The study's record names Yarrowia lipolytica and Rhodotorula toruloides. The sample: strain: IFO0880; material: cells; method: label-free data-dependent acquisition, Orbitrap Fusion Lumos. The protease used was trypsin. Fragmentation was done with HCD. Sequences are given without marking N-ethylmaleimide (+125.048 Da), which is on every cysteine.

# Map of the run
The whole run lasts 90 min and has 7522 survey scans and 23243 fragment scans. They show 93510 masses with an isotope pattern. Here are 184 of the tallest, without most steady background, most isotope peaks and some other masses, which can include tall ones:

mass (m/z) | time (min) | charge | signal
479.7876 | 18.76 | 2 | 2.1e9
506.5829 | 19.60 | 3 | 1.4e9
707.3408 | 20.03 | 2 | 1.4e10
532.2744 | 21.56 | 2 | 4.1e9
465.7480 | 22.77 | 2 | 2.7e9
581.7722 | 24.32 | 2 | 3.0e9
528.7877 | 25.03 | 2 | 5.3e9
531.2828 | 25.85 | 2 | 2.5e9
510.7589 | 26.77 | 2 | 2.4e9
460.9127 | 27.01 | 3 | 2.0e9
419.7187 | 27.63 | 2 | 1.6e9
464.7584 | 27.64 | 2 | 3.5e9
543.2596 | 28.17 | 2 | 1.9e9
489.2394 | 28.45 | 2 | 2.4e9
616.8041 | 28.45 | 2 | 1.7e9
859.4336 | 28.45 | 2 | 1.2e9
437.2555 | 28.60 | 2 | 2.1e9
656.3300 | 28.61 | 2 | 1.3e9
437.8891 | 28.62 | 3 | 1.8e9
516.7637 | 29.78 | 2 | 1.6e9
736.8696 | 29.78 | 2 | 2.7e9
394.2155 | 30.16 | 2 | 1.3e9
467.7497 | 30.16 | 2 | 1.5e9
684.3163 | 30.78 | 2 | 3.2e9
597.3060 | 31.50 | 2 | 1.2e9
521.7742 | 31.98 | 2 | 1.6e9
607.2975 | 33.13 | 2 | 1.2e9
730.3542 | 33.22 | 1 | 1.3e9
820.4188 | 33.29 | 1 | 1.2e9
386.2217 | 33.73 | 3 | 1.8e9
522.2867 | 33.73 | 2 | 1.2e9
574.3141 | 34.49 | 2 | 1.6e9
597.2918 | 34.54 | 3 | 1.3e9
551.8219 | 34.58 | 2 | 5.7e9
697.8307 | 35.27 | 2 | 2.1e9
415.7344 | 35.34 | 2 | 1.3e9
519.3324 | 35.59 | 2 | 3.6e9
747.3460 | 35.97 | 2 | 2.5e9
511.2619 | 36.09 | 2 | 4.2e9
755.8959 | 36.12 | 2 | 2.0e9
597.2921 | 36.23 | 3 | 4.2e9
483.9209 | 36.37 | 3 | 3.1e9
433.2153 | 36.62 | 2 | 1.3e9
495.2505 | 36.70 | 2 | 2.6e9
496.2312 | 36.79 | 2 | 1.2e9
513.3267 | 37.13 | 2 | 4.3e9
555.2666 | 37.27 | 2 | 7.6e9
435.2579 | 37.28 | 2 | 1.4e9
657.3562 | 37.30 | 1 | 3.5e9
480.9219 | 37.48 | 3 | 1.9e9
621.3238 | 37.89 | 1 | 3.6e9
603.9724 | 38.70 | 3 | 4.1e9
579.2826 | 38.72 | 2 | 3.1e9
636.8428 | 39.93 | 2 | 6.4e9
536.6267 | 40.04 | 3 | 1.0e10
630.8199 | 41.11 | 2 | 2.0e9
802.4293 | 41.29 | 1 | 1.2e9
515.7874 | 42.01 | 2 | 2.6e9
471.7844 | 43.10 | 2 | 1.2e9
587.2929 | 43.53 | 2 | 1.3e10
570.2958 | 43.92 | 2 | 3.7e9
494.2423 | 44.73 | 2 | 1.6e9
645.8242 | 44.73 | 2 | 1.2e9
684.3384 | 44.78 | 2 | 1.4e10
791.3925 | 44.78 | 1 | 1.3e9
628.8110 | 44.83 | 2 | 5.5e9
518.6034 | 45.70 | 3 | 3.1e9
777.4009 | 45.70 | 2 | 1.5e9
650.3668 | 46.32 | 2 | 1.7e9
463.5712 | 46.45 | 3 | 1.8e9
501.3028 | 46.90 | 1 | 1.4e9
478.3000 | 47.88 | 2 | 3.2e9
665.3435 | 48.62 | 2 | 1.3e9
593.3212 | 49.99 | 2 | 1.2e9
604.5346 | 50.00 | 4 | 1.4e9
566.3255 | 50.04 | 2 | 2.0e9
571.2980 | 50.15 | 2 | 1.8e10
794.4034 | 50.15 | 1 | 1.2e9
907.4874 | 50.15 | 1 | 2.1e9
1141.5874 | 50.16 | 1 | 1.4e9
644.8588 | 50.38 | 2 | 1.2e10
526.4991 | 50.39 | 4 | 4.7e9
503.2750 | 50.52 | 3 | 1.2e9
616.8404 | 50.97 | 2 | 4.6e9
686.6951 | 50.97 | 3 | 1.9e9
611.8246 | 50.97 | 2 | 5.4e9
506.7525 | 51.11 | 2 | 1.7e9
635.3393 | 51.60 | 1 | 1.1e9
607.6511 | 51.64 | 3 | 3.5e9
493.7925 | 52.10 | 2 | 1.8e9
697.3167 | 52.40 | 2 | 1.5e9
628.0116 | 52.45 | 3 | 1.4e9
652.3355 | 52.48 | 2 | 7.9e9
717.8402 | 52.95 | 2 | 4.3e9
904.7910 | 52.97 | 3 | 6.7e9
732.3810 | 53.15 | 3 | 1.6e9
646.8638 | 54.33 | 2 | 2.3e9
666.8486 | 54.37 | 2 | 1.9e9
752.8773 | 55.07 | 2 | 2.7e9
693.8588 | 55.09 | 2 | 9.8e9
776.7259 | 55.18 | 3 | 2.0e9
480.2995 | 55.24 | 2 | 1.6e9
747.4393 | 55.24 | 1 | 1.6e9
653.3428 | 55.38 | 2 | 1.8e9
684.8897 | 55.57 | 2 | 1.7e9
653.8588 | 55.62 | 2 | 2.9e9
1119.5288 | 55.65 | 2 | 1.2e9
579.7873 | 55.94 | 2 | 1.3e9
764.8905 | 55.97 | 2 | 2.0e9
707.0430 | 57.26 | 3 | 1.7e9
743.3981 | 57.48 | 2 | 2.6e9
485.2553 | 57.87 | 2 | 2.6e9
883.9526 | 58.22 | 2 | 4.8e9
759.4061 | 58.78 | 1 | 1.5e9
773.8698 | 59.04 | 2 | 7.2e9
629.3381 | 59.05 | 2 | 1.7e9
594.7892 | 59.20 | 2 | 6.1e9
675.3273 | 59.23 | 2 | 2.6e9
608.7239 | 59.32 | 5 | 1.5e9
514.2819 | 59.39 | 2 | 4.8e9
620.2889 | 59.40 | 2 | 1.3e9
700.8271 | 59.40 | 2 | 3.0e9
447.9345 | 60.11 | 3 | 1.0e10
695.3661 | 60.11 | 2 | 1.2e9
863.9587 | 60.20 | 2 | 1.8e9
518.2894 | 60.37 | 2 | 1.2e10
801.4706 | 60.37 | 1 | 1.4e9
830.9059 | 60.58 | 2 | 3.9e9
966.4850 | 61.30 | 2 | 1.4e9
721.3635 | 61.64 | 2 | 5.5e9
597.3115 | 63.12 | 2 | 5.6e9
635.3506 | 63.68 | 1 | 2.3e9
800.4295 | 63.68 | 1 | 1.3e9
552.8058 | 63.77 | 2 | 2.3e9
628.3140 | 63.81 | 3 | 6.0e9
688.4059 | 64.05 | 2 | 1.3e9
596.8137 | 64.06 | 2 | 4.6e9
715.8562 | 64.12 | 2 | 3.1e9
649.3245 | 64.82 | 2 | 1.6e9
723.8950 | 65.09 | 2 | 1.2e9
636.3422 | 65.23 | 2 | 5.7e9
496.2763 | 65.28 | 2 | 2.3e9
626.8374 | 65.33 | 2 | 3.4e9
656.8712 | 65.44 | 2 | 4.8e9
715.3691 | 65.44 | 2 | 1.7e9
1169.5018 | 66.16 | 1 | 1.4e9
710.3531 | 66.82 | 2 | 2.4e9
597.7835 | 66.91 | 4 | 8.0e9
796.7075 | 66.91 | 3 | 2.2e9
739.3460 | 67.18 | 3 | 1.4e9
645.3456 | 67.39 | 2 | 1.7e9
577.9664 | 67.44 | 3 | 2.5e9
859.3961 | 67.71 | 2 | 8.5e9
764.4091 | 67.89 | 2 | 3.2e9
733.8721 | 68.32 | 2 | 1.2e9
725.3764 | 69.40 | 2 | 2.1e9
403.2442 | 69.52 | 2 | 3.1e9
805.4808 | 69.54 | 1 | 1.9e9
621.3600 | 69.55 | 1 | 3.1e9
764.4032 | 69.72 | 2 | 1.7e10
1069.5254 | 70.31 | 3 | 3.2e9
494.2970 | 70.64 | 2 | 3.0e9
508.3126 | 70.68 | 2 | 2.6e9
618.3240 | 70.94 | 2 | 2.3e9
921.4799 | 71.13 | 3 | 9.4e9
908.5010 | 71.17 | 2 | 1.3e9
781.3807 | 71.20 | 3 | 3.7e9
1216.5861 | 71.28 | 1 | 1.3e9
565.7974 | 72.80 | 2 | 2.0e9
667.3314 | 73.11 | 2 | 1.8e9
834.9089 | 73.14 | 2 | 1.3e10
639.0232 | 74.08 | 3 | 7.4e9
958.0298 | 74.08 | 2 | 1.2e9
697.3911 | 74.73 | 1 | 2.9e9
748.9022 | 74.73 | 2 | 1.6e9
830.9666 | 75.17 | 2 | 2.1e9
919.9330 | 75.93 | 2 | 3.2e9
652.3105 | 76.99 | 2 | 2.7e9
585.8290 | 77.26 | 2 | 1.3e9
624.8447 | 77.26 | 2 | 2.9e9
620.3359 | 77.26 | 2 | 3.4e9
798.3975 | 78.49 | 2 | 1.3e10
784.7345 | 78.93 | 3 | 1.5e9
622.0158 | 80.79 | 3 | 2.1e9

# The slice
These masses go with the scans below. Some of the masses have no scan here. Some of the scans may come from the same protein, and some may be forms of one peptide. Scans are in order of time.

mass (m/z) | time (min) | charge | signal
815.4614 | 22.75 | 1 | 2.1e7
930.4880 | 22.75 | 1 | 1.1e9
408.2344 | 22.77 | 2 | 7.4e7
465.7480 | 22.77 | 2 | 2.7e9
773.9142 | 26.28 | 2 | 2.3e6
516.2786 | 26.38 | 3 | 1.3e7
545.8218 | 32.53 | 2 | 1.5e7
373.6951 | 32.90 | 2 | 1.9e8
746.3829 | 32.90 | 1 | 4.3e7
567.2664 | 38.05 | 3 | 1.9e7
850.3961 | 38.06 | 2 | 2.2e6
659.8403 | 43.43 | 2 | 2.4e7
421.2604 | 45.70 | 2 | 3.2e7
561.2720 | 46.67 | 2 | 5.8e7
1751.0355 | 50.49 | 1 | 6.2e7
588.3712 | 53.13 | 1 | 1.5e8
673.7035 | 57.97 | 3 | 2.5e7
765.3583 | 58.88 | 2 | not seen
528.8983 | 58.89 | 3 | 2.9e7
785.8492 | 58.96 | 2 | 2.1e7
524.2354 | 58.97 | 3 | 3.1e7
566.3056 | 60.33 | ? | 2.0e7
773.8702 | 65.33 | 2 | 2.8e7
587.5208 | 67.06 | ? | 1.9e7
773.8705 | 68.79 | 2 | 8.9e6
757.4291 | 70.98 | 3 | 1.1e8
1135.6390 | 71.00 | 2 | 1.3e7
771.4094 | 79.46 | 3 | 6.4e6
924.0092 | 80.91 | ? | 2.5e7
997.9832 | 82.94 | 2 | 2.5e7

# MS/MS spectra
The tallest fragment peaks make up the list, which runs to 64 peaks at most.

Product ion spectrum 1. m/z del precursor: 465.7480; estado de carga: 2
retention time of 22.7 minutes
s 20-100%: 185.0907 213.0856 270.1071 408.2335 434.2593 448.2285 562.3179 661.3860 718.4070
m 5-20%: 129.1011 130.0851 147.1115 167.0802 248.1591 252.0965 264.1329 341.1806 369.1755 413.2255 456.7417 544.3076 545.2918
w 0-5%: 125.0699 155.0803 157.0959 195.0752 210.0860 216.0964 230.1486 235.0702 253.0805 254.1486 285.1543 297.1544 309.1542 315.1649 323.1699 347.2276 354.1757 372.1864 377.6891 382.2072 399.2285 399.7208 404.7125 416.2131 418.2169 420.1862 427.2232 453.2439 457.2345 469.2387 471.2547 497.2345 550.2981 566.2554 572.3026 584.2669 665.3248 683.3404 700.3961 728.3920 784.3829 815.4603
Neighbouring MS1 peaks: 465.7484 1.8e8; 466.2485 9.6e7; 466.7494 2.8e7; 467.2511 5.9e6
Peaks accounted for:
* 147.11 = y1 +K
* 248.16 = y2 +T
* 347.23 = y3 +V
* 434.26 = y4 +S
* 562.32 = y5 +Q
* 661.39 = y6 +V
* 718.41 = y7 +G
* 815.46 = y8 +P
* 408.23 = y8++
* 213.09 = b2 +DP
* 270.11 = b3 +G
* 369.18 = b4 +V
* 497.23 = b5 +Q
* 584.27 = b6 +S
* 683.34 = b7 +V
* 784.38 = b8 +T
* 129.10 = y1-H2O
* 130.09 = y1-NH3
* 230.15 = y2-H2O
* 544.31 = y5-H2O
* 545.29 = y5-NH3
* 700.40 = y7-H2O
* 399.23 = y8-H2O++
* 399.72 = y8-NH3++
* 195.08 = b2-H2O
* 252.10 = b3-H2O
* 566.26 = b6-H2O
* 665.32 = b7-H2O
* 185.09 = a2
* 341.18 = a4
* 469.24 = a5
* 456.74 = precursor-H2O++
* 457.23 = precursor-NH3++
* 155.08 = int(PG)
* 157.10 = int(GV)
* 216.10 = int(QS)
* 254.15 = int(PGV)
* 285.15 = int(GVQ)
* 297.15 = int(VQS-H2O)
* 315.16 = int(VQS)
* 372.19 = int(GVQS)
* 382.21 = int(PGVQ)
* 416.21 = int(QSVT)
Top candidate: DPGVQSVTK, probability 99%

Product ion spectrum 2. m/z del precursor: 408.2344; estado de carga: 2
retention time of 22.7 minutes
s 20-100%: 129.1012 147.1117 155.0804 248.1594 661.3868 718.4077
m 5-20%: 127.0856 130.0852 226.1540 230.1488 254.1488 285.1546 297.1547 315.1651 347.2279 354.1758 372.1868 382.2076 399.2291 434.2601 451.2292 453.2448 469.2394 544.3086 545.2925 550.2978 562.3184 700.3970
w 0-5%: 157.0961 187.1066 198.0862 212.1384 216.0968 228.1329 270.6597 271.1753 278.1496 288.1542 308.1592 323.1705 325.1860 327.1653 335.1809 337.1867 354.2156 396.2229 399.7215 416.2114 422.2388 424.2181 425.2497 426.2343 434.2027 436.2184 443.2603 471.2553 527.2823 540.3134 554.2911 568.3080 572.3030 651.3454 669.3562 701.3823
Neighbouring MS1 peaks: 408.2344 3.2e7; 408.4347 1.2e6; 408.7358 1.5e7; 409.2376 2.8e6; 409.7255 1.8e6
Relative to scan 1, this peptide measures about 115.03 Da lighter. The two peak together, so the shorter may have broken off the longer in the ion source. Recurring here: that scan's y1, y2, y3, y4, y5, y6 and y7. Shifted by that mass: scan 1's b3 to 155.08 (b2 here), b4 to 254.15 (b3 here), b5 to 382.21 (b4 here), b6 to 469.24 (b5 here), b7 to 568.31 (b6 here).
Peaks accounted for:
* 147.11 = y1 +K
* 248.16 = y2 +T
* 347.23 = y3 +V
* 434.26 = y4 +S
* 562.32 = y5 +Q
* 661.39 = y6 +V
* 718.41 = y7 +G
* 155.08 = b2 +PG
* 254.15 = b3 +V
* 382.21 = b4 +Q
* 469.24 = b5 +S
* 568.31 = b6 +V
* 669.36 = b7 +T
* 129.10 = y1-H2O
* 130.09 = y1-NH3
* 230.15 = y2-H2O
* 544.31 = y5-H2O
* 545.29 = y5-NH3
* 700.40 = y7-H2O
* 701.38 = y7-NH3
* 451.23 = b5-H2O
* 550.30 = b6-H2O
* 651.35 = b7-H2O
* 127.09 = a2
* 226.15 = a3
* 354.22 = a4
* 540.31 = a6
* 399.23 = precursor-H2O++
* 399.72 = precursor-NH3++
* 157.10 = int(GV)
* 187.11 = int(SV)
* 198.09 = int(QS-H2O)
* 216.10 = int(QS)
* 228.13 = int(VQ)
* 285.15 = int(GVQ)
* 288.15 = int(SVT)
* 297.15 = int(VQS-H2O)
* 315.17 = int(VQS)
* 372.19 = int(GVQS)
* 416.21 = int(QSVT)
Top candidate: PGVQSVTK, probability 99%

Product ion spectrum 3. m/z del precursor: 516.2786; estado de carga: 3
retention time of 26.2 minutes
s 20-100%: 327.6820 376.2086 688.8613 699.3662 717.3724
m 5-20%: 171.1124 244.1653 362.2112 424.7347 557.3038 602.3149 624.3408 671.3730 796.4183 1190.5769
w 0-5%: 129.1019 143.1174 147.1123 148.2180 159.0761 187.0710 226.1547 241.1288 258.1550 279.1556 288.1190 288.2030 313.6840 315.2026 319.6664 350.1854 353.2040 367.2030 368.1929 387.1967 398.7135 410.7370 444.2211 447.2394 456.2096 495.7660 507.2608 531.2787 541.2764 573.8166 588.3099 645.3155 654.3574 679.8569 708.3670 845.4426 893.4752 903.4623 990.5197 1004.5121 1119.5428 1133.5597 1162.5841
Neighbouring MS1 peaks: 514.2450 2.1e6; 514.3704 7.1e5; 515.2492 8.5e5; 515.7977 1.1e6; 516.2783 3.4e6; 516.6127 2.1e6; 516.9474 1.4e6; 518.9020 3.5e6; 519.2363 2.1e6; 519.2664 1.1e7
Peaks accounted for:
* 147.11 = y1 +K
* 244.17 = y2 +P
* 315.20 = y3 +A
* 531.28 = y5 +SE
* 602.31 = y6 +A
* 699.37 = y7 +P
* 350.19 = y7++
* 796.42 = y8 +P
* 398.71 = y8++
* 893.48 = y9 +P
* 447.24 = y9++
* 990.52 = y10 +P
* 495.77 = y10++
* 573.82 = y11++ +R
* 624.34 = y12++ +T
* 688.86 = y13++ +E
* 717.37 = y14++ +G
* 171.11 = b2 +LG
* 557.30 = b5 +ETR
* 279.16 = b5++
* 654.36 = b6 +P
* 327.68 = b6++
* 376.21 = b7++ +P
* 424.73 = b8++ +P
* 129.10 = y1-H2O
* 226.15 = y2-H2O
* 679.86 = y13-H2O++
* 708.37 = y14-H2O++
* 367.20 = b7-H2O++
* 143.12 = a2
* 159.08 = int(AS)
* 187.07 = int(GE)
* 258.16 = int(TR)
* 288.12 = int(GET)
* 387.20 = int(ETR)
* 444.22 = int(GETR)
* 456.21 = int(PASEA)
Top candidate: LGETRPPPPASEAPK, probability 99%

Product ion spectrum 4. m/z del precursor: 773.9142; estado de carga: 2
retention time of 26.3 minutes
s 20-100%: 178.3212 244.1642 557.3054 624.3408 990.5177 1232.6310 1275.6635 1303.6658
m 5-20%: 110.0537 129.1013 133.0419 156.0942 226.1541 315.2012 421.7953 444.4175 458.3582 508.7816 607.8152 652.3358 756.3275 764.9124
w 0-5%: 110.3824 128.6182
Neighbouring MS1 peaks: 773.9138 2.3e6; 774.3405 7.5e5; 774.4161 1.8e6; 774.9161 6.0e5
Same neutral mass as scan 3, at another charge and at about the same time. Recurring here: scan 3's b5, y2, y3, y10 and y12++.
Peaks accounted for:
* 244.16 = y2 +PK
* 315.20 = y3 +A
* 990.52 = y10
* 624.34 = y12++ +TR
* 557.31 = b5
* 508.78 = b10++
* 1232.63 = b12 +SE
* 1303.67 = b13 +A
* 652.34 = b13++
* 129.10 = y1-H2O
* 226.15 = y2-H2O
* 607.82 = b12-H2O++
* 1275.66 = a13
* 764.91 = precursor-H2O++
Top candidate: LGETRPPPPASEAPK, probability 90%

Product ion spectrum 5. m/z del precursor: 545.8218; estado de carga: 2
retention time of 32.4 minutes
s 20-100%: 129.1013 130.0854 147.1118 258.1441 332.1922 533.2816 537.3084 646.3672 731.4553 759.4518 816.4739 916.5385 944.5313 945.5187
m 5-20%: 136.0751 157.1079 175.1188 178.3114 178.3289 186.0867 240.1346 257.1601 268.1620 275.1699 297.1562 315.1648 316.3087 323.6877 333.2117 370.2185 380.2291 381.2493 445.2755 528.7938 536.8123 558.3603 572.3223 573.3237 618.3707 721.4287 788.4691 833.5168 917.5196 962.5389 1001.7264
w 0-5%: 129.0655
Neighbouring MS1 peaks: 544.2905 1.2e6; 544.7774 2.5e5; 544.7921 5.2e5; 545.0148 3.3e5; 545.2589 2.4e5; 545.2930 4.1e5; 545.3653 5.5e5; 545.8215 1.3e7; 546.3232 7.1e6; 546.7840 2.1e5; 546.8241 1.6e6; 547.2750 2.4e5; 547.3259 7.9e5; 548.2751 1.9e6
Peaks accounted for:
* 147.11 = y1 +K
* 275.17 = y2 +Q
* 332.19 = y3 +G
* 445.28 = y4 +I
* 558.36 = y5 +L
* 721.43 = y6 +Y
* 370.22 = b3 +RNV
* 533.28 = b4 +Y
* 646.37 = b5 +L
* 323.69 = b5++
* 759.45 = b6 +I
* 380.23 = b6++
* 816.47 = b7 +G
* 944.53 = b8 +Q
* 129.10 = y1-H2O
* 130.09 = y1-NH3
* 257.16 = y2-H2O
* 258.14 = y2-NH3
* 315.16 = y3-NH3
* 917.52 = y8-NH3
* 618.37 = a5
* 731.46 = a6
* 916.54 = a8
* 536.81 = precursor-H2O++
* 537.31 = precursor-NH3++
* 186.09 = int(GQ)
* 136.08 = immonium Y
Top candidate: RNVYLIGQK, probability 99%

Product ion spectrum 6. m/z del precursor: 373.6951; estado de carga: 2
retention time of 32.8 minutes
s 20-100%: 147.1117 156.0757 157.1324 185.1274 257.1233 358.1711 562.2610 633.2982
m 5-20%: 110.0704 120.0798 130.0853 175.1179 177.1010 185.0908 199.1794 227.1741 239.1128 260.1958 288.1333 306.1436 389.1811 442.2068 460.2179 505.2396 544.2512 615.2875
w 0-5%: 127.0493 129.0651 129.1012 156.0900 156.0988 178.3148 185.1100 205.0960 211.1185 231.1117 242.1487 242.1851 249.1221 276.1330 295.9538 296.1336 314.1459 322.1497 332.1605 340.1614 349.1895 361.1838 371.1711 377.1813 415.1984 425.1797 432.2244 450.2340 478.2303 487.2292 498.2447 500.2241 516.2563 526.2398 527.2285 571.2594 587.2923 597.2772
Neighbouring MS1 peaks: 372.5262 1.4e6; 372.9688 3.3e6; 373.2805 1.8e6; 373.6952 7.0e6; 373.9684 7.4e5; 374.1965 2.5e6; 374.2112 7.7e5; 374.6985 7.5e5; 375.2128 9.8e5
Peaks accounted for:
* 156.08 = y1 +H
* 257.12 = y2 +T
* 358.17 = y3 +T
* 505.24 = y4 +F
* 562.26 = y5 +G
* 633.30 = y6 +A
* 185.13 = b2 +IA
* 242.15 = b3 +G
* 239.11 = y2-H2O
* 340.16 = y3-H2O
* 487.23 = y4-H2O
* 544.25 = y5-H2O
* 615.29 = y6-H2O
* 157.13 = a2
* 129.07 = int(AG)
* 177.10 = int(GF-CO)
* 205.10 = int(GF)
* 231.11 = int(FT-H2O)
* 249.12 = int(FT)
* 276.13 = int(AGF)
* 288.13 = int(GFT-H2O)
* 306.14 = int(GFT)
* 377.18 = int(AGFT)
* 110.07 = immonium H
* 120.08 = immonium F
Top candidate: IAGFTTH, probability 99%

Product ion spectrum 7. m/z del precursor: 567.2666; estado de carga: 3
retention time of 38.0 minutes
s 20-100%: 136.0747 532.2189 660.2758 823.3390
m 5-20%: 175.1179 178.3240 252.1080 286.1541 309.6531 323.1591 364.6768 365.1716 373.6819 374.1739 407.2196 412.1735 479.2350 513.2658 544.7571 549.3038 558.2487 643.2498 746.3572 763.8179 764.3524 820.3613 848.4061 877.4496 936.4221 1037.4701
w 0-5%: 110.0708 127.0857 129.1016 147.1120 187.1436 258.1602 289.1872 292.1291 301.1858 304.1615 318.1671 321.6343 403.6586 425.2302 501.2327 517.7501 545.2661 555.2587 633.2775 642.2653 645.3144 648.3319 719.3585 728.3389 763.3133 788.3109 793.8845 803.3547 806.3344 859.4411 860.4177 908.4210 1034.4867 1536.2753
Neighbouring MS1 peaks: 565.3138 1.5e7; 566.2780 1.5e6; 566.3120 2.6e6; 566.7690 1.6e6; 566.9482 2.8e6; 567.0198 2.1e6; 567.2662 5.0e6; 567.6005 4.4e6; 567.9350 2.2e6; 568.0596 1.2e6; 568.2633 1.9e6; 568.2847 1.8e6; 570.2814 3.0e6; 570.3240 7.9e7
Peaks accounted for:
* 175.12 = y1 +R
* 304.16 = y2 +E
* 532.22 = y3 +C
* 660.28 = y4 +Q
* 823.34 = y5 +Y
* 412.17 = y5++
* 936.42 = y6 +I
* 1037.47 = y7 +T
* 479.24 = b4
* 877.45 = b8
* 286.15 = y2-H2O
* 642.27 = y4-H2O
* 643.25 = y4-NH3
* 321.63 = y4-H2O++
* 403.66 = y5-NH3++
* 645.31 = b6-H2O
* 323.16 = b6-H2O++
* 746.36 = b7-H2O
* 373.68 = b7-H2O++
* 374.17 = b7-NH3++
* 859.44 = b8-H2O
* 860.42 = b8-NH3
* 252.11 = int(NH)
* 292.13 = int(YQ)
* 110.07 = immonium H
* 136.07 = immonium Y
Top candidate: LNHNPSTIYQCER, probability 99%

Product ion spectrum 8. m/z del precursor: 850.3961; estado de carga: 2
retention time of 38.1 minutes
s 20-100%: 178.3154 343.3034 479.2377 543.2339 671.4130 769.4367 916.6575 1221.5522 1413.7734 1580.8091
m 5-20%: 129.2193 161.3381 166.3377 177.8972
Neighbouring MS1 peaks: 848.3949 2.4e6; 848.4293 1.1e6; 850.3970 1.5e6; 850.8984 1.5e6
Peaks accounted for:
* 1221.55 = y9
* 479.24 = b4
Top candidate: LNHNPSTIYQCER, probability 60%

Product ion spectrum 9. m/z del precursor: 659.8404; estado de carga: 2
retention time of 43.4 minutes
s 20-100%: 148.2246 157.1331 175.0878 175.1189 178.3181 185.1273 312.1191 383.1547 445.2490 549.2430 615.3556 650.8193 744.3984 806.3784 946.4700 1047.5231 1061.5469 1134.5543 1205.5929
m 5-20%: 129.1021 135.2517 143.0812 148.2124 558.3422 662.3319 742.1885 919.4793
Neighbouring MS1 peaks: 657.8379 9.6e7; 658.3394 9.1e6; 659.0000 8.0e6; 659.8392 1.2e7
Peaks accounted for:
* 175.12 = y1 +R
* 445.25 = y4 +QAA
* 558.34 = y5 +I
* 615.36 = y6 +G
* 744.40 = y7 +E
* 946.47 = y8 +W(ox)
* 1047.52 = y9 +T
* 1134.55 = y10 +S
* 1205.59 = y11 +A
* 185.13 = b2 +IA
* 157.13 = a2
* 143.08 = int(AA)
Top candidate: IASTW(ox)EGIQAAR, probability 90%

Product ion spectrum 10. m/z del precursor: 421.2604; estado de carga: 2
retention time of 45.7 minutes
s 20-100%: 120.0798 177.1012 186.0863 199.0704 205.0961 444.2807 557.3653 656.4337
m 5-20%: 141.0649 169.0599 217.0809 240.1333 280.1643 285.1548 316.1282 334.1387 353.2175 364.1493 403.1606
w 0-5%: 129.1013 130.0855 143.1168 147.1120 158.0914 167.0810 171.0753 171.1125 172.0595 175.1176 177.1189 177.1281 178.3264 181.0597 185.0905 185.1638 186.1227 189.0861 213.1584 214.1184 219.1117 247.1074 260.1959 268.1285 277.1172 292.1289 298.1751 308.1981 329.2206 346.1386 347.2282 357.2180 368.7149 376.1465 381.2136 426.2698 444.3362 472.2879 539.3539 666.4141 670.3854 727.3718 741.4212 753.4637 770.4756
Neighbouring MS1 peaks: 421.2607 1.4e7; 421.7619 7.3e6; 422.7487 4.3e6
Peaks accounted for:
* 147.11 = y1 +K
* 260.20 = y2 +I
* 347.23 = y3 +S
* 444.28 = y4 +P
* 557.37 = y5 +L
* 656.43 = y6 +V
* 770.48 = y7 +N
* 186.09 = b2 +AN
* 285.15 = b3 +V
* 129.10 = y1-H2O
* 130.09 = y1-NH3
* 329.22 = y3-H2O
* 426.27 = y4-H2O
* 539.35 = y5-H2O
* 169.06 = b2-NH3
* 268.13 = b3-NH3
* 381.21 = b4-NH3
* 158.09 = a2
* 280.16 = int(LPS-H2O)
* 298.18 = int(LPS)
Top candidate: ANVLPSIK, probability 99%

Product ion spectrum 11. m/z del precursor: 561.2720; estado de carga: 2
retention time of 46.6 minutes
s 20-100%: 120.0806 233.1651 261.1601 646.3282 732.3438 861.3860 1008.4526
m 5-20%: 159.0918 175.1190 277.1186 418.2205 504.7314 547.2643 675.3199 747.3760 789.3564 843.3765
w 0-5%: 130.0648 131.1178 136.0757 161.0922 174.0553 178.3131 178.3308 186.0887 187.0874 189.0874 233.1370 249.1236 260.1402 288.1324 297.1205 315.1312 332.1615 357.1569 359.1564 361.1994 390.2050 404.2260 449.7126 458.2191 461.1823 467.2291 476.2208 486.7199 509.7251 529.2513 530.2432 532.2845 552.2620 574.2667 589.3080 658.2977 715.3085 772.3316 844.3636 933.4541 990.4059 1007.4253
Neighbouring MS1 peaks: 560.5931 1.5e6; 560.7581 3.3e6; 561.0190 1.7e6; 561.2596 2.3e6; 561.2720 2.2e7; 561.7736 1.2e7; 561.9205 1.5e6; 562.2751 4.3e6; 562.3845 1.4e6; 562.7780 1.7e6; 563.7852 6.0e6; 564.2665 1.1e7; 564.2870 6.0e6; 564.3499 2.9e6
Peaks accounted for:
* 175.12 = y1 +R
* 361.20 = y2 +W
* 418.22 = y3 +G
* 547.26 = y4 +E
* 675.32 = y5 +Q
* 732.34 = y6 +G
* 861.39 = y7 +E
* 1008.45 = y8 +F
* 504.73 = y8++
* 261.16 = b2 +LF
* 390.21 = b3 +E
* 529.25 = y4-H2O
* 658.30 = y5-NH3
* 843.38 = y7-H2O
* 844.36 = y7-NH3
* 233.17 = a2
* 186.09 = int(GQ)
* 249.12 = int(FE-CO)
* 277.12 = int(FE)
* 297.12 = int(EGQ-H2O)
* 315.13 = int(EGQ)
* 120.08 = immonium F
* 159.09 = immonium W
Top candidate: LFEGQEGWR, probability 99%

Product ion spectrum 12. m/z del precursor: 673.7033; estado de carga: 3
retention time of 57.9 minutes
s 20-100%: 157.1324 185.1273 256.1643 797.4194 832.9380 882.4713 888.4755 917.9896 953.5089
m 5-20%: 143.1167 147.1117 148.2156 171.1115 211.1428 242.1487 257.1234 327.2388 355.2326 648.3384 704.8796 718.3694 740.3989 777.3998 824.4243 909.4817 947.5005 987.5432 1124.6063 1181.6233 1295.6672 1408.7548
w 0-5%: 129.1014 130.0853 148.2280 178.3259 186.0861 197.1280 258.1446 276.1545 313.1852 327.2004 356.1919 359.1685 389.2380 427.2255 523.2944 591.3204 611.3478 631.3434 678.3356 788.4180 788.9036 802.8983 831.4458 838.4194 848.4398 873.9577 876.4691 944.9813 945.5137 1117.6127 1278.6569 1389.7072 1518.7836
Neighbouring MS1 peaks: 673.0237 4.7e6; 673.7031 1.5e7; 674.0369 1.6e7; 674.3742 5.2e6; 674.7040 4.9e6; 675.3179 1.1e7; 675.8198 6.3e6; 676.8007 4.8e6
Peaks accounted for:
* 147.11 = y1 +K
* 276.15 = y2 +E
* 389.24 = y3 +L
* 631.34 = y5 +NQ
* 718.37 = y6 +S
* 888.48 = y8 +GI
* 987.54 = y9 +V
* 1124.61 = y10 +H
* 1181.62 = y11 +G
* 591.32 = y11++
* 1295.67 = y12 +N
* 648.34 = y12++
* 1408.75 = y13 +L
* 704.88 = y13++
* 740.40 = y14++ +A
* 797.42 = y15++ +N
* 832.94 = y16++ +A
* 882.47 = y17++ +V
* 917.99 = y18++ +A
* 953.51 = y19++ +A
* 185.13 = b2 +LA
* 256.16 = b3 +A
* 355.23 = b4 +V
* 611.35 = b7 +ANA
* 129.10 = y1-H2O
* 130.09 = y1-NH3
* 258.14 = y2-H2O
* 788.42 = y15-H2O++
* 788.90 = y15-NH3++
* 824.42 = y16-NH3++
* 873.96 = y17-NH3++
* 909.48 = y18-NH3++
* 157.13 = a2
* 327.24 = a4
* 143.12 = int(AV-CO)
* 171.11 = int(AV)
* 186.09 = int(AN)
* 242.15 = int(QL)
* 257.12 = int(ANA)
* 313.19 = int(AAVA)
* 356.19 = int(NQL)
Top candidate: LAAVANALNGHVGISNQLEK, probability 99%

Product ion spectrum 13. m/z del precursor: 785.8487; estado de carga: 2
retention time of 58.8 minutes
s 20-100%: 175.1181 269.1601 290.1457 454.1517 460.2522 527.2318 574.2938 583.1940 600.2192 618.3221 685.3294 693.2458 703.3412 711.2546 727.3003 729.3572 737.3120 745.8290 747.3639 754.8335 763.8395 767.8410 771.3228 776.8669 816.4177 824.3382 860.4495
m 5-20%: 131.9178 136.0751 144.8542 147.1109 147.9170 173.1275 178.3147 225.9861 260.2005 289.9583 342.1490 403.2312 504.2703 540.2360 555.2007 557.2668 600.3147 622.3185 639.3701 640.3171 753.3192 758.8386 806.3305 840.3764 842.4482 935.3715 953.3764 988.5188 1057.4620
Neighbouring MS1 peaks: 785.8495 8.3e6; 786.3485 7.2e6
Peaks accounted for:
* 175.12 = y1 +R
* 290.15 = y2 +D
* 403.23 = y3 +L
* 618.32 = y5 +NT
* 747.36 = y6 +E
* 860.45 = y7 +I
* 454.15 = b5
* 583.19 = b6 +E
* 711.25 = b7 +Q
* 824.34 = b8 +I
* 953.38 = b9 +E
* 600.31 = y5-H2O
* 729.36 = y6-H2O
* 693.25 = b7-H2O
* 806.33 = b8-H2O
* 935.37 = b9-H2O
* 555.20 = a6
Top candidate: GGSIDEQIENTLDR plus an aluminium ion in place of three protons (+23.958 Da), site not determined, probability 45%; alternatively GGSLDEQIENTLDR and an aluminium ion in place of three protons (+23.958 Da), position not fixed by the fragments, probability 45%
Mass alone cannot separate the I and L versions.

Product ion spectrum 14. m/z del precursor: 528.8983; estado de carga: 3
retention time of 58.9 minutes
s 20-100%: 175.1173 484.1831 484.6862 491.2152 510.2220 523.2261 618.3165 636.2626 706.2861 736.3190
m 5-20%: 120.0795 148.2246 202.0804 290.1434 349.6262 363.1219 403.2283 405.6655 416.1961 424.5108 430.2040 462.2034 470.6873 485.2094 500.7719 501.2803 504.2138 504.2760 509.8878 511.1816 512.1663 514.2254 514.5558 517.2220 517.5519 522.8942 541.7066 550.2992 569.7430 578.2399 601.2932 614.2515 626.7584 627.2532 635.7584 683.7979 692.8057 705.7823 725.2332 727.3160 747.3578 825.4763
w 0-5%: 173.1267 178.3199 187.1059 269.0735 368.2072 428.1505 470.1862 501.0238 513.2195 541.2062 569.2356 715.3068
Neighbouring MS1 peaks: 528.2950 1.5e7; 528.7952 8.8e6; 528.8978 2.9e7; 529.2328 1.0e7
Peaks accounted for:
* 175.12 = y1 +R
* 290.14 = y2 +D
* 403.23 = y3 +L
* 504.28 = y4 +T
* 618.32 = y5 +N
* 747.36 = y6 +E
* 578.24 = y9++ +E(ca)QI
* 635.76 = y10++ +D
* 509.89 = y13+++ +GSI
* 202.08 = b3 +GGS
* 725.23 = b7
* 601.29 = y5-NH3
* 569.24 = y9-H2O++
* 626.76 = y10-H2O++
* 627.25 = y10-NH3++
* 522.89 = precursor-H2O+++
* 523.23 = precursor-NH3+++
Top candidate: GGSIDEQIENTLDR with a calcium ion in place of two protons (+37.947 Da) (unlocalised), probability 45%; alternatively GGSLDEQIENTLDR with a calcium ion in place of two protons (+37.947 Da) (unlocalised), probability 45%
Mass alone cannot separate the I and L versions.

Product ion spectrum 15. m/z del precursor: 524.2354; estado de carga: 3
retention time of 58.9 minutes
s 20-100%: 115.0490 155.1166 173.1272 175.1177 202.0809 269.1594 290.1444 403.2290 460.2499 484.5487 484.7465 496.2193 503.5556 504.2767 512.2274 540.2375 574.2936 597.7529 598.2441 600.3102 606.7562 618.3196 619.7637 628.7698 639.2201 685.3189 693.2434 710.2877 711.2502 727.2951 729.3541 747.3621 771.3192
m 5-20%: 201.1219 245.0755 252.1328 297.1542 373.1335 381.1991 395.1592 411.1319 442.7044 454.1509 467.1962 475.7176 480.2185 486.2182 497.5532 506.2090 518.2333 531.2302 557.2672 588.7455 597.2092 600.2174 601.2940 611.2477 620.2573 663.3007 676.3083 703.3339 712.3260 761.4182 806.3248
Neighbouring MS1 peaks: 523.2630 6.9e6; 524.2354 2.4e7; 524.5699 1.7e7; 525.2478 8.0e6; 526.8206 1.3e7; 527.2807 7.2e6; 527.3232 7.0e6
Peaks accounted for:
* 175.12 = y1 +R
* 290.14 = y2 +D
* 403.23 = y3 +L
* 504.28 = y4 +T
* 618.32 = y5 +N
* 747.36 = y6 +E
* 628.77 = y10++
* 486.22 = y12+++ +SI
* 115.05 = b2 +GG
* 202.08 = b3 +S
* 454.15 = b5 +ID(al)
* 711.25 = b7 +EQ
* 600.31 = y5-H2O
* 601.29 = y5-NH3
* 729.35 = y6-H2O
* 619.76 = y10-H2O++
* 620.26 = y10-NH3++
* 676.31 = y11-H2O++
* 297.15 = b4-H2O
* 693.24 = b7-H2O
* 806.32 = b8-H2O
* 518.23 = precursor-H2O+++
* 173.13 = int(SI-CO)
* 201.12 = int(SI)
Top candidate: GGSIDEQIENTLDR, carrying an aluminium ion in place of three protons (+23.958 Da) at an undetermined site, probability 45%; alternatively GGSLDEQIENTLDR with an aluminium ion in place of three protons (+23.958 Da); the site is not settled, probability 45%
Mass alone cannot separate the I and L versions.

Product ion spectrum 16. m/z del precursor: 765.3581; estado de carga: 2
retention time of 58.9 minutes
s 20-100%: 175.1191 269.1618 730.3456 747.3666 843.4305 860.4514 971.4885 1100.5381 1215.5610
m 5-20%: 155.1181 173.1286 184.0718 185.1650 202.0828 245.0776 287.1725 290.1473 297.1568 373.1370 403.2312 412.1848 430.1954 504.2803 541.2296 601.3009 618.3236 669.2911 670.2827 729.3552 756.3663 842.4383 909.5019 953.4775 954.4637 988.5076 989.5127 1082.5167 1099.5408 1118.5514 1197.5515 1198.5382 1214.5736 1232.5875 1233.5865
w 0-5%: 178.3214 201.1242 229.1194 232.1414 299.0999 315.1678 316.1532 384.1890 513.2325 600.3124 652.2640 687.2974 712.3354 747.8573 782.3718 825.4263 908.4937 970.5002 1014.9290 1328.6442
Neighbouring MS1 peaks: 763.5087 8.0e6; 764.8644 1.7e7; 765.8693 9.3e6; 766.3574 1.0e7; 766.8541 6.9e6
Peaks accounted for: no ion series assigned
Top candidate: unidentified

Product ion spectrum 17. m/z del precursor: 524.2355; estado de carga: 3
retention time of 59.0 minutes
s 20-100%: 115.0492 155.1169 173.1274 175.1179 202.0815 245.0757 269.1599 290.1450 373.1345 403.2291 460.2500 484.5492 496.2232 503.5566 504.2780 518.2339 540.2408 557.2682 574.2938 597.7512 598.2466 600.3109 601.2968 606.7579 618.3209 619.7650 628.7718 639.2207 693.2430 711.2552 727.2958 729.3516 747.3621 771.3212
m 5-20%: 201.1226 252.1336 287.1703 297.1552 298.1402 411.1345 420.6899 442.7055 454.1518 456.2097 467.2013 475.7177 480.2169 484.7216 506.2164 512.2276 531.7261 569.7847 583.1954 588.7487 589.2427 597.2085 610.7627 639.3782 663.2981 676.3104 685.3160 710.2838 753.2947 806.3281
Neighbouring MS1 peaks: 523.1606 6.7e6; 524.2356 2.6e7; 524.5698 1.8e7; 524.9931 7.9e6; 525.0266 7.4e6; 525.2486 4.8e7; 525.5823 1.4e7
Peaks accounted for:
* 175.12 = y1 +R
* 290.15 = y2 +D
* 403.23 = y3 +L
* 504.28 = y4 +T
* 618.32 = y5 +N
* 747.36 = y6 +E
* 628.77 = y10++
* 685.32 = y11++ +I
* 115.05 = b2 +GG
* 202.08 = b3 +S
* 454.15 = b5 +ID(al)
* 583.20 = b6 +E
* 711.26 = b7 +Q
* 600.31 = y5-H2O
* 601.30 = y5-NH3
* 729.35 = y6-H2O
* 619.77 = y10-H2O++
* 676.31 = y11-H2O++
* 297.16 = b4-H2O
* 693.24 = b7-H2O
* 806.33 = b8-H2O
* 518.23 = precursor-H2O+++
* 173.13 = int(SI-CO)
* 201.12 = int(SI)
Top candidate: GGSIDEQIENTLDR + an aluminium ion in place of three protons (+23.958 Da) (site open), probability 45%; alternatively GGSLDEQIENTLDR plus an aluminium ion in place of three protons (+23.958 Da), site not determined, probability 45%
Mass alone cannot separate the I and L versions.

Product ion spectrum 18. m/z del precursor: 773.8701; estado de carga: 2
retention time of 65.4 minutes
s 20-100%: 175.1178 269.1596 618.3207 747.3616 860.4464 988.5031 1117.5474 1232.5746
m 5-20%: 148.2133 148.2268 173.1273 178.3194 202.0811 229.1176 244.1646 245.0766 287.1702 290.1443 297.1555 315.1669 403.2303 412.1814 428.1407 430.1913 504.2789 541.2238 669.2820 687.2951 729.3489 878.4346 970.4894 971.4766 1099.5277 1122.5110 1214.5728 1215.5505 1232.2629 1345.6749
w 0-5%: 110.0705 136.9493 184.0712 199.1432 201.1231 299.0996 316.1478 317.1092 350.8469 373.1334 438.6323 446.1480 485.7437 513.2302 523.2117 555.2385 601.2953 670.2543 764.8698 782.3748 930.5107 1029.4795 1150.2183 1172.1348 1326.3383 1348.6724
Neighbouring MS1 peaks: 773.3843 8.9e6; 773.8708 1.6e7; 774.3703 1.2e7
Peaks accounted for:
* 175.12 = y1 +R
* 290.14 = y2 +D
* 403.23 = y3 +L
* 504.28 = y4 +T
* 618.32 = y5 +N
* 747.36 = y6 +E
* 860.45 = y7 +I
* 988.50 = y8 +Q
* 1117.55 = y9 +E
* 1232.57 = y10 +D
* 1345.67 = y11 +I
* 202.08 = b3 +GGS
* 315.17 = b4 +I
* 430.19 = b5 +D
* 687.30 = b7 +EQ
* 601.30 = y5-NH3
* 729.35 = y6-H2O
* 970.49 = y8-H2O
* 971.48 = y8-NH3
* 485.74 = y8-H2O++
* 1099.53 = y9-H2O
* 1214.57 = y10-H2O
* 1215.55 = y10-NH3
* 184.07 = b3-H2O
* 297.16 = b4-H2O
* 412.18 = b5-H2O
* 541.22 = b6-H2O
* 669.28 = b7-H2O
* 782.37 = b8-H2O
* 287.17 = a4
* 764.87 = precursor-H2O++
* 173.13 = int(SI-CO)
* 201.12 = int(SI)
* 229.12 = int(ID)
* 245.08 = int(DE)
* 316.15 = int(SID)
* 373.13 = int(DEQ)
Top candidate: GGSIDEQIENTLDR, probability 50%; alternatively GGSLDEQIENTLDR, probability 50%
Mass alone cannot separate the I and L versions.

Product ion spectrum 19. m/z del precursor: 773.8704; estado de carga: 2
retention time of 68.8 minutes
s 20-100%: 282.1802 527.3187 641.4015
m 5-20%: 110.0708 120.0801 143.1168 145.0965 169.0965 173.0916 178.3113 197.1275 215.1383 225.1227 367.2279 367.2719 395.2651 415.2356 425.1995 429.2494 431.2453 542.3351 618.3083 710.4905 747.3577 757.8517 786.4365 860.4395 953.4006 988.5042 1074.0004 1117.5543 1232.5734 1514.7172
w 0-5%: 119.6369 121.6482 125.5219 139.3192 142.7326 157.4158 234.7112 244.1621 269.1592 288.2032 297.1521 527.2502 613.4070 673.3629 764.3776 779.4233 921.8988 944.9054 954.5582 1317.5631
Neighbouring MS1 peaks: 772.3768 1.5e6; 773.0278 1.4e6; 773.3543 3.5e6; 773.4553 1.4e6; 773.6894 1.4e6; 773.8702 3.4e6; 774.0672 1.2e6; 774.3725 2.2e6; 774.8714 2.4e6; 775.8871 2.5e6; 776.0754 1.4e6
Peaks accounted for:
* 618.31 = y5
* 747.36 = y6 +E
* 860.44 = y7 +I
* 988.50 = y8 +Q
* 1117.55 = y9 +E
* 1232.57 = y10 +D
* 297.15 = b4-H2O
Top candidate: GGSIDEQIENTLDR, probability 45%; alternatively GGSLDEQIENTLDR, probability 45%
Mass alone cannot separate the I and L versions.

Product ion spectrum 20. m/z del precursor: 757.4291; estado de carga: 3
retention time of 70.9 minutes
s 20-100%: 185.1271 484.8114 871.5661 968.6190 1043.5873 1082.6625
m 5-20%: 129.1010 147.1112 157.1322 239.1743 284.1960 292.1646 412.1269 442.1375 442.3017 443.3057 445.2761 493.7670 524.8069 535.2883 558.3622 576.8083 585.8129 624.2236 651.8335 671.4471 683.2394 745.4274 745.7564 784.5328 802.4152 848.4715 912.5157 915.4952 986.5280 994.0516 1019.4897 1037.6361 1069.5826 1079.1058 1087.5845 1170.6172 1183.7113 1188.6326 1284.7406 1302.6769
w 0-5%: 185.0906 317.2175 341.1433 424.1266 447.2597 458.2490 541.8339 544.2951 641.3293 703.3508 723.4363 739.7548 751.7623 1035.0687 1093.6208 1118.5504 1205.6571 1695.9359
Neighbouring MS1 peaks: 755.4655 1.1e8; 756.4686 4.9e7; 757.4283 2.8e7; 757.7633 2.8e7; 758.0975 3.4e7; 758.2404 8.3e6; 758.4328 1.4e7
Peaks accounted for:
* 147.11 = y1 +K
* 317.22 = y3 +AV
* 445.28 = y4 +Q
* 558.36 = y5 +L
* 671.45 = y6 +I
* 784.53 = y7 +L
* 871.57 = y8 +S
* 968.62 = y9 +P
* 484.81 = y9++
* 1082.66 = y10 +N
* 541.83 = y10++
* 1183.71 = y11 +T
* 1284.74 = y12 +T
* 1695.94 = y16
* 848.47 = y16++
* 912.52 = y17++ +K
* 994.05 = y18++ +Y
* 1043.59 = y19++ +V
* 1079.11 = y20++ +A
* 185.13 = b2 +IA
* 284.20 = b3 +V
* 447.26 = b4 +Y
* 915.50 = b8
* 458.25 = b8++
* 986.53 = b9 +A
* 493.77 = b9++
* 1087.58 = b10 +T
* 544.30 = b10++
* 1188.63 = b11 +T
* 1302.68 = b12 +N
* 651.83 = b12++
* 129.10 = y1-H2O
* 1035.07 = y19-NH3++
* 1069.58 = b10-H2O
* 535.29 = b10-H2O++
* 1170.62 = b11-H2O
* 585.81 = b11-H2O++
* 157.13 = a2
* 751.76 = precursor-NH3+++
* 185.09 = int(PS)
* 292.16 = int(YK)
Top candidate: IAVYKPQDATTNPSLILQAVK, probability 99%

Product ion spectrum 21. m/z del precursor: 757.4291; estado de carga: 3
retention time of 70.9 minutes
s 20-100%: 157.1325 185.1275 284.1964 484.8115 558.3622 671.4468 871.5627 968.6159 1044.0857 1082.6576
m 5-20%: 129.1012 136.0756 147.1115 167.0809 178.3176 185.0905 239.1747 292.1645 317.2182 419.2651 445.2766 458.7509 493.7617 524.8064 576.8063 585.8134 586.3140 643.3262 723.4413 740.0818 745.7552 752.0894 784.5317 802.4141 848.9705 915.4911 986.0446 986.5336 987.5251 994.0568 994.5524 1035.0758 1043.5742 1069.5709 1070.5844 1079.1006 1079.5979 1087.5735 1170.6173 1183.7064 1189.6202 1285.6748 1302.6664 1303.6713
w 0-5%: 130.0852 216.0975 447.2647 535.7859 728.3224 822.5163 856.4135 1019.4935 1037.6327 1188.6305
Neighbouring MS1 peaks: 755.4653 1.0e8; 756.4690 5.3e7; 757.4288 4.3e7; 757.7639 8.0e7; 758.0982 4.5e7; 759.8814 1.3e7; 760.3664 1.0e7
Same precursor as scan 20 and at about the same time. Shared peaks include that scan's y8, y9, y9++, y10, y11, y18++, y19++ and y20++.
Peaks accounted for:
* 147.11 = y1 +K
* 317.22 = y3 +AV
* 445.28 = y4 +Q
* 558.36 = y5 +L
* 671.45 = y6 +I
* 784.53 = y7 +L
* 871.56 = y8 +S
* 968.62 = y9 +P
* 484.81 = y9++
* 1082.66 = y10 +N
* 1183.71 = y11 +T
* 994.06 = y18++
* 1043.57 = y19++ +V
* 1079.10 = y20++ +A
* 185.13 = b2 +IA
* 284.20 = b3 +V
* 447.26 = b4 +Y
* 915.49 = b8
* 986.53 = b9 +A
* 493.76 = b9++
* 1087.57 = b10 +T
* 1188.63 = b11 +T
* 1302.67 = b12 +N
* 129.10 = y1-H2O
* 130.09 = y1-NH3
* 1035.08 = y19-NH3++
* 1070.58 = y20-NH3++
* 1069.57 = b10-H2O
* 535.79 = b10-NH3++
* 1170.62 = b11-H2O
* 585.81 = b11-H2O++
* 643.33 = b12-NH3++
* 157.13 = a2
* 419.27 = a4
* 167.08 = int(PS-H2O)
* 185.09 = int(PS)
* 216.10 = int(TN)
* 292.16 = int(YK)
* 136.08 = immonium Y
* 586.31 = b11-H2O++ 13C
* 1303.67 = b12 13C
Top candidate: IAVYKPQDATTNPSLILQAVK, probability 99%

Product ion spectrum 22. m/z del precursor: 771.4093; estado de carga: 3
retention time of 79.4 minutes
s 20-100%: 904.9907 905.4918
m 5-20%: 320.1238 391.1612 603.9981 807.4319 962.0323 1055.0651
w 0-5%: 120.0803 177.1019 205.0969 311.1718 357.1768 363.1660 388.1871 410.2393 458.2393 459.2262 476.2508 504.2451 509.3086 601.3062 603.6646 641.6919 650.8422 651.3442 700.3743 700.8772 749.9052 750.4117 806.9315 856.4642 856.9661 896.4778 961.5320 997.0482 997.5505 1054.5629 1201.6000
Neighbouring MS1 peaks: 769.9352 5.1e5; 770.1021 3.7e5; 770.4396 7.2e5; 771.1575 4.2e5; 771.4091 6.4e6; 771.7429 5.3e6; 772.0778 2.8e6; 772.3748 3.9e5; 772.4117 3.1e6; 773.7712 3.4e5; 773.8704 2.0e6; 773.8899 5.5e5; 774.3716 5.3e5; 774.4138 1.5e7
Peaks accounted for:
* 1201.60 = y10
* 650.84 = y11++ +V
* 749.91 = y13++ +VV
* 806.93 = y14++ +N
* 856.46 = y15++ +V
* 904.99 = y16++ +P
* 961.53 = y17++ +L
* 997.05 = y18++ +A
* 1054.56 = y19++ +D
* 205.10 = b2 +GF
* 320.12 = b3 +D
* 391.16 = b4 +A
* 504.25 = b5 +L
* 896.48 = y16-NH3++
* 177.10 = a2
* 363.17 = a4
* 476.25 = a5
* 311.17 = int(PVN)
* 410.24 = int(PVNV)
* 509.31 = int(PVNVV)
* 120.08 = immonium F
* 651.34 = y11++ 13C
* 750.41 = y13++ 13C
* 807.43 = y14++ 13C
* 856.97 = y15++ 13C
Top candidate: GFDALPVNVVVPQTFNERPGR, probability 90%

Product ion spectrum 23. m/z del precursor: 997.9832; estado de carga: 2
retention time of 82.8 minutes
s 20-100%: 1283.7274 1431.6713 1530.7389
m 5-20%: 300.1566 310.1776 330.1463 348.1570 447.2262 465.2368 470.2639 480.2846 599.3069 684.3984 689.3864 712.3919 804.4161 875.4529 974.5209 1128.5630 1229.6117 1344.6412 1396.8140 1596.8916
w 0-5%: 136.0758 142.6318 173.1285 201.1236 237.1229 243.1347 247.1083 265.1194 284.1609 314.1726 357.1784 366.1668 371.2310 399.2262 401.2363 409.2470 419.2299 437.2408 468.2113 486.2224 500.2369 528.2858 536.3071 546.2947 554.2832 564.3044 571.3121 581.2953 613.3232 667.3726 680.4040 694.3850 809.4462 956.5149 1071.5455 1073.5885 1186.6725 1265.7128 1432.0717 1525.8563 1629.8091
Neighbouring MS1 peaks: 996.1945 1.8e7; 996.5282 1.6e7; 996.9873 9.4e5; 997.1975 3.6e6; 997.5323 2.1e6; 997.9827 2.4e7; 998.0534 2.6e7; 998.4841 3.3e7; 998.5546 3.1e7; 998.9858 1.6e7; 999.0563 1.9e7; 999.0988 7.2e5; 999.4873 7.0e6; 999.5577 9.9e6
Peaks accounted for:
* 310.18 = y2 +YK
* 409.25 = y3 +V
* 480.28 = y4 +A
* 680.40 = y6 +SI
* 809.45 = y7 +E
* 956.51 = y8 +F
* 1071.55 = y9 +D
* 1128.56 = y10 +G
* 1229.61 = y11 +T
* 1344.64 = y12 +D
* 1431.67 = y13 +S
* 1530.74 = y14 +V
* 1629.81 = y15 +V
* 265.12 = b2 +YT
* 366.17 = b3 +T
* 465.24 = b4 +V
* 564.30 = b5 +V
* 247.11 = b2-H2O
* 348.16 = b3-H2O
* 447.23 = b4-H2O
* 546.29 = b5-H2O
* 237.12 = a2
* 437.24 = a4
* 536.31 = a5
* 371.23 = int(SIAV)
* 136.08 = immonium Y
Top candidate: YTTVVSDTGDFESIAVYK, probability 99%

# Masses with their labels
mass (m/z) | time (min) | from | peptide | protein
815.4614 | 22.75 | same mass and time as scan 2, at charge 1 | PGVQSVTK | Transaldolase (A0A0K3CNM1)
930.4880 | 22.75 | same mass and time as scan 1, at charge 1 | DPGVQSVTK | Transaldolase (A0A0K3CNM1)
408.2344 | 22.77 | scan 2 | PGVQSVTK | Transaldolase (A0A0K3CNM1)
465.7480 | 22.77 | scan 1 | DPGVQSVTK | Transaldolase (A0A0K3CNM1)
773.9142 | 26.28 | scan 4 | LGETRPPPPASEAPK | Uncharacterized protein (A0A0K3CAC0)
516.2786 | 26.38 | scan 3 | LGETRPPPPASEAPK | Uncharacterized protein (A0A0K3CAC0)
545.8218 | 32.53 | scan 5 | RNVYLIGQK | RHTO0S13e03070g1_1 (A0A061BAE0)
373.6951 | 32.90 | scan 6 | IAGFTTH | 40S ribosomal protein S17 (A0A2T0ADX7)
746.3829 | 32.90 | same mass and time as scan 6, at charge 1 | IAGFTTH | 40S ribosomal protein S17 (A0A2T0ADX7)
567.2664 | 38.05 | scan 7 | LNHNPSTIYQCER | Transaldolase (A0A0K3CNM1)
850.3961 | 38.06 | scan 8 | LNHNPSTIYQCER (uncertain) | Transaldolase (A0A0K3CNM1), if the peptide is right
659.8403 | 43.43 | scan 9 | IASTW(ox)EGIQAAR | Transaldolase (A0A0K3CNM1)
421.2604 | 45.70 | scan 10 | ANVLPSIK | RHTO0S13e03070g1_1 (A0A061BAE0)
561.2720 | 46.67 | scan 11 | LFEGQEGWR | Uncharacterized protein (A0A0K3CAC0)
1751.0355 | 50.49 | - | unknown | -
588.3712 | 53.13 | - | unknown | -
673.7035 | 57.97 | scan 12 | LAAVANALNGHVGISNQLEK | Transaldolase (A0A0K3CNM1)
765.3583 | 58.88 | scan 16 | unknown | -
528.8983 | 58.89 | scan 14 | GGSIDEQIENTLDR + a calcium ion in place of two protons (+37.947 Da) (site open) (I or L uncertain) | Transaldolase (A0A0K3CNM1)
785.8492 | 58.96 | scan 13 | GGSIDEQIENTLDR with an aluminium ion in place of three protons (+23.958 Da) (unlocalised) (I or L uncertain) | Transaldolase (A0A0K3CNM1)
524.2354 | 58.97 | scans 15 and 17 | GGSIDEQIENTLDR with an aluminium ion in place of three protons (+23.958 Da) (unlocalised) (I or L uncertain) | Transaldolase (A0A0K3CNM1)
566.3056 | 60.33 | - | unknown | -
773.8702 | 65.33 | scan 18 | GGSIDEQIENTLDR (I or L uncertain) | Transaldolase (A0A0K3CNM1)
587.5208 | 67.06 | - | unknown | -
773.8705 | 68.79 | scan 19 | GGSIDEQIENTLDR (I or L uncertain) | Transaldolase (A0A0K3CNM1)
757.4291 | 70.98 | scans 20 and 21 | IAVYKPQDATTNPSLILQAVK | Transaldolase (A0A0K3CNM1)
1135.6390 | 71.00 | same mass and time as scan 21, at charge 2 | IAVYKPQDATTNPSLILQAVK | Transaldolase (A0A0K3CNM1)
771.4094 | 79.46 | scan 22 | GFDALPVNVVVPQTFNERPGR | 40S ribosomal protein S17 (A0A2T0ADX7)
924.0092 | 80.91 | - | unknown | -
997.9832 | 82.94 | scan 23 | YTTVVSDTGDFESIAVYK | Transaldolase (A0A0K3CNM1)

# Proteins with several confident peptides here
- Scans 1, 2, 7, 9, 12, 13, 14, 15, 17, 18, 19, 20, 21 and 23: 8 peptides of Transaldolase (FGENESH: predicted gene_12.96, A0A0K3CNM1). These scans cover residues 84-96, 433-452, 1033-1066, 1085-1098, 1155-1166 and 1222-1230 of its 1345 residues. Scan 8 may belong here too.
- Scans 3, 4 and 11: 2 peptides of Uncharacterized protein (FGENESH: predicted gene_2.627, A0A0K3CAC0). These scans cover residues 108-122 and 140-148 of its 219 residues.
- Scans 5 and 10: 2 peptides of RHTO0S13e03070g1_1 (RHTO0S_13e03070g, A0A061BAE0). These scans cover residues 112-119 and 124-132 of its 328 residues.
- Scans 6 and 22: 2 peptides of 40S ribosomal protein S17 (AAT19DRAFT_13224, A0A2T0ADX7). These scans cover residues 116-122 and 178-198 of its 209 residues.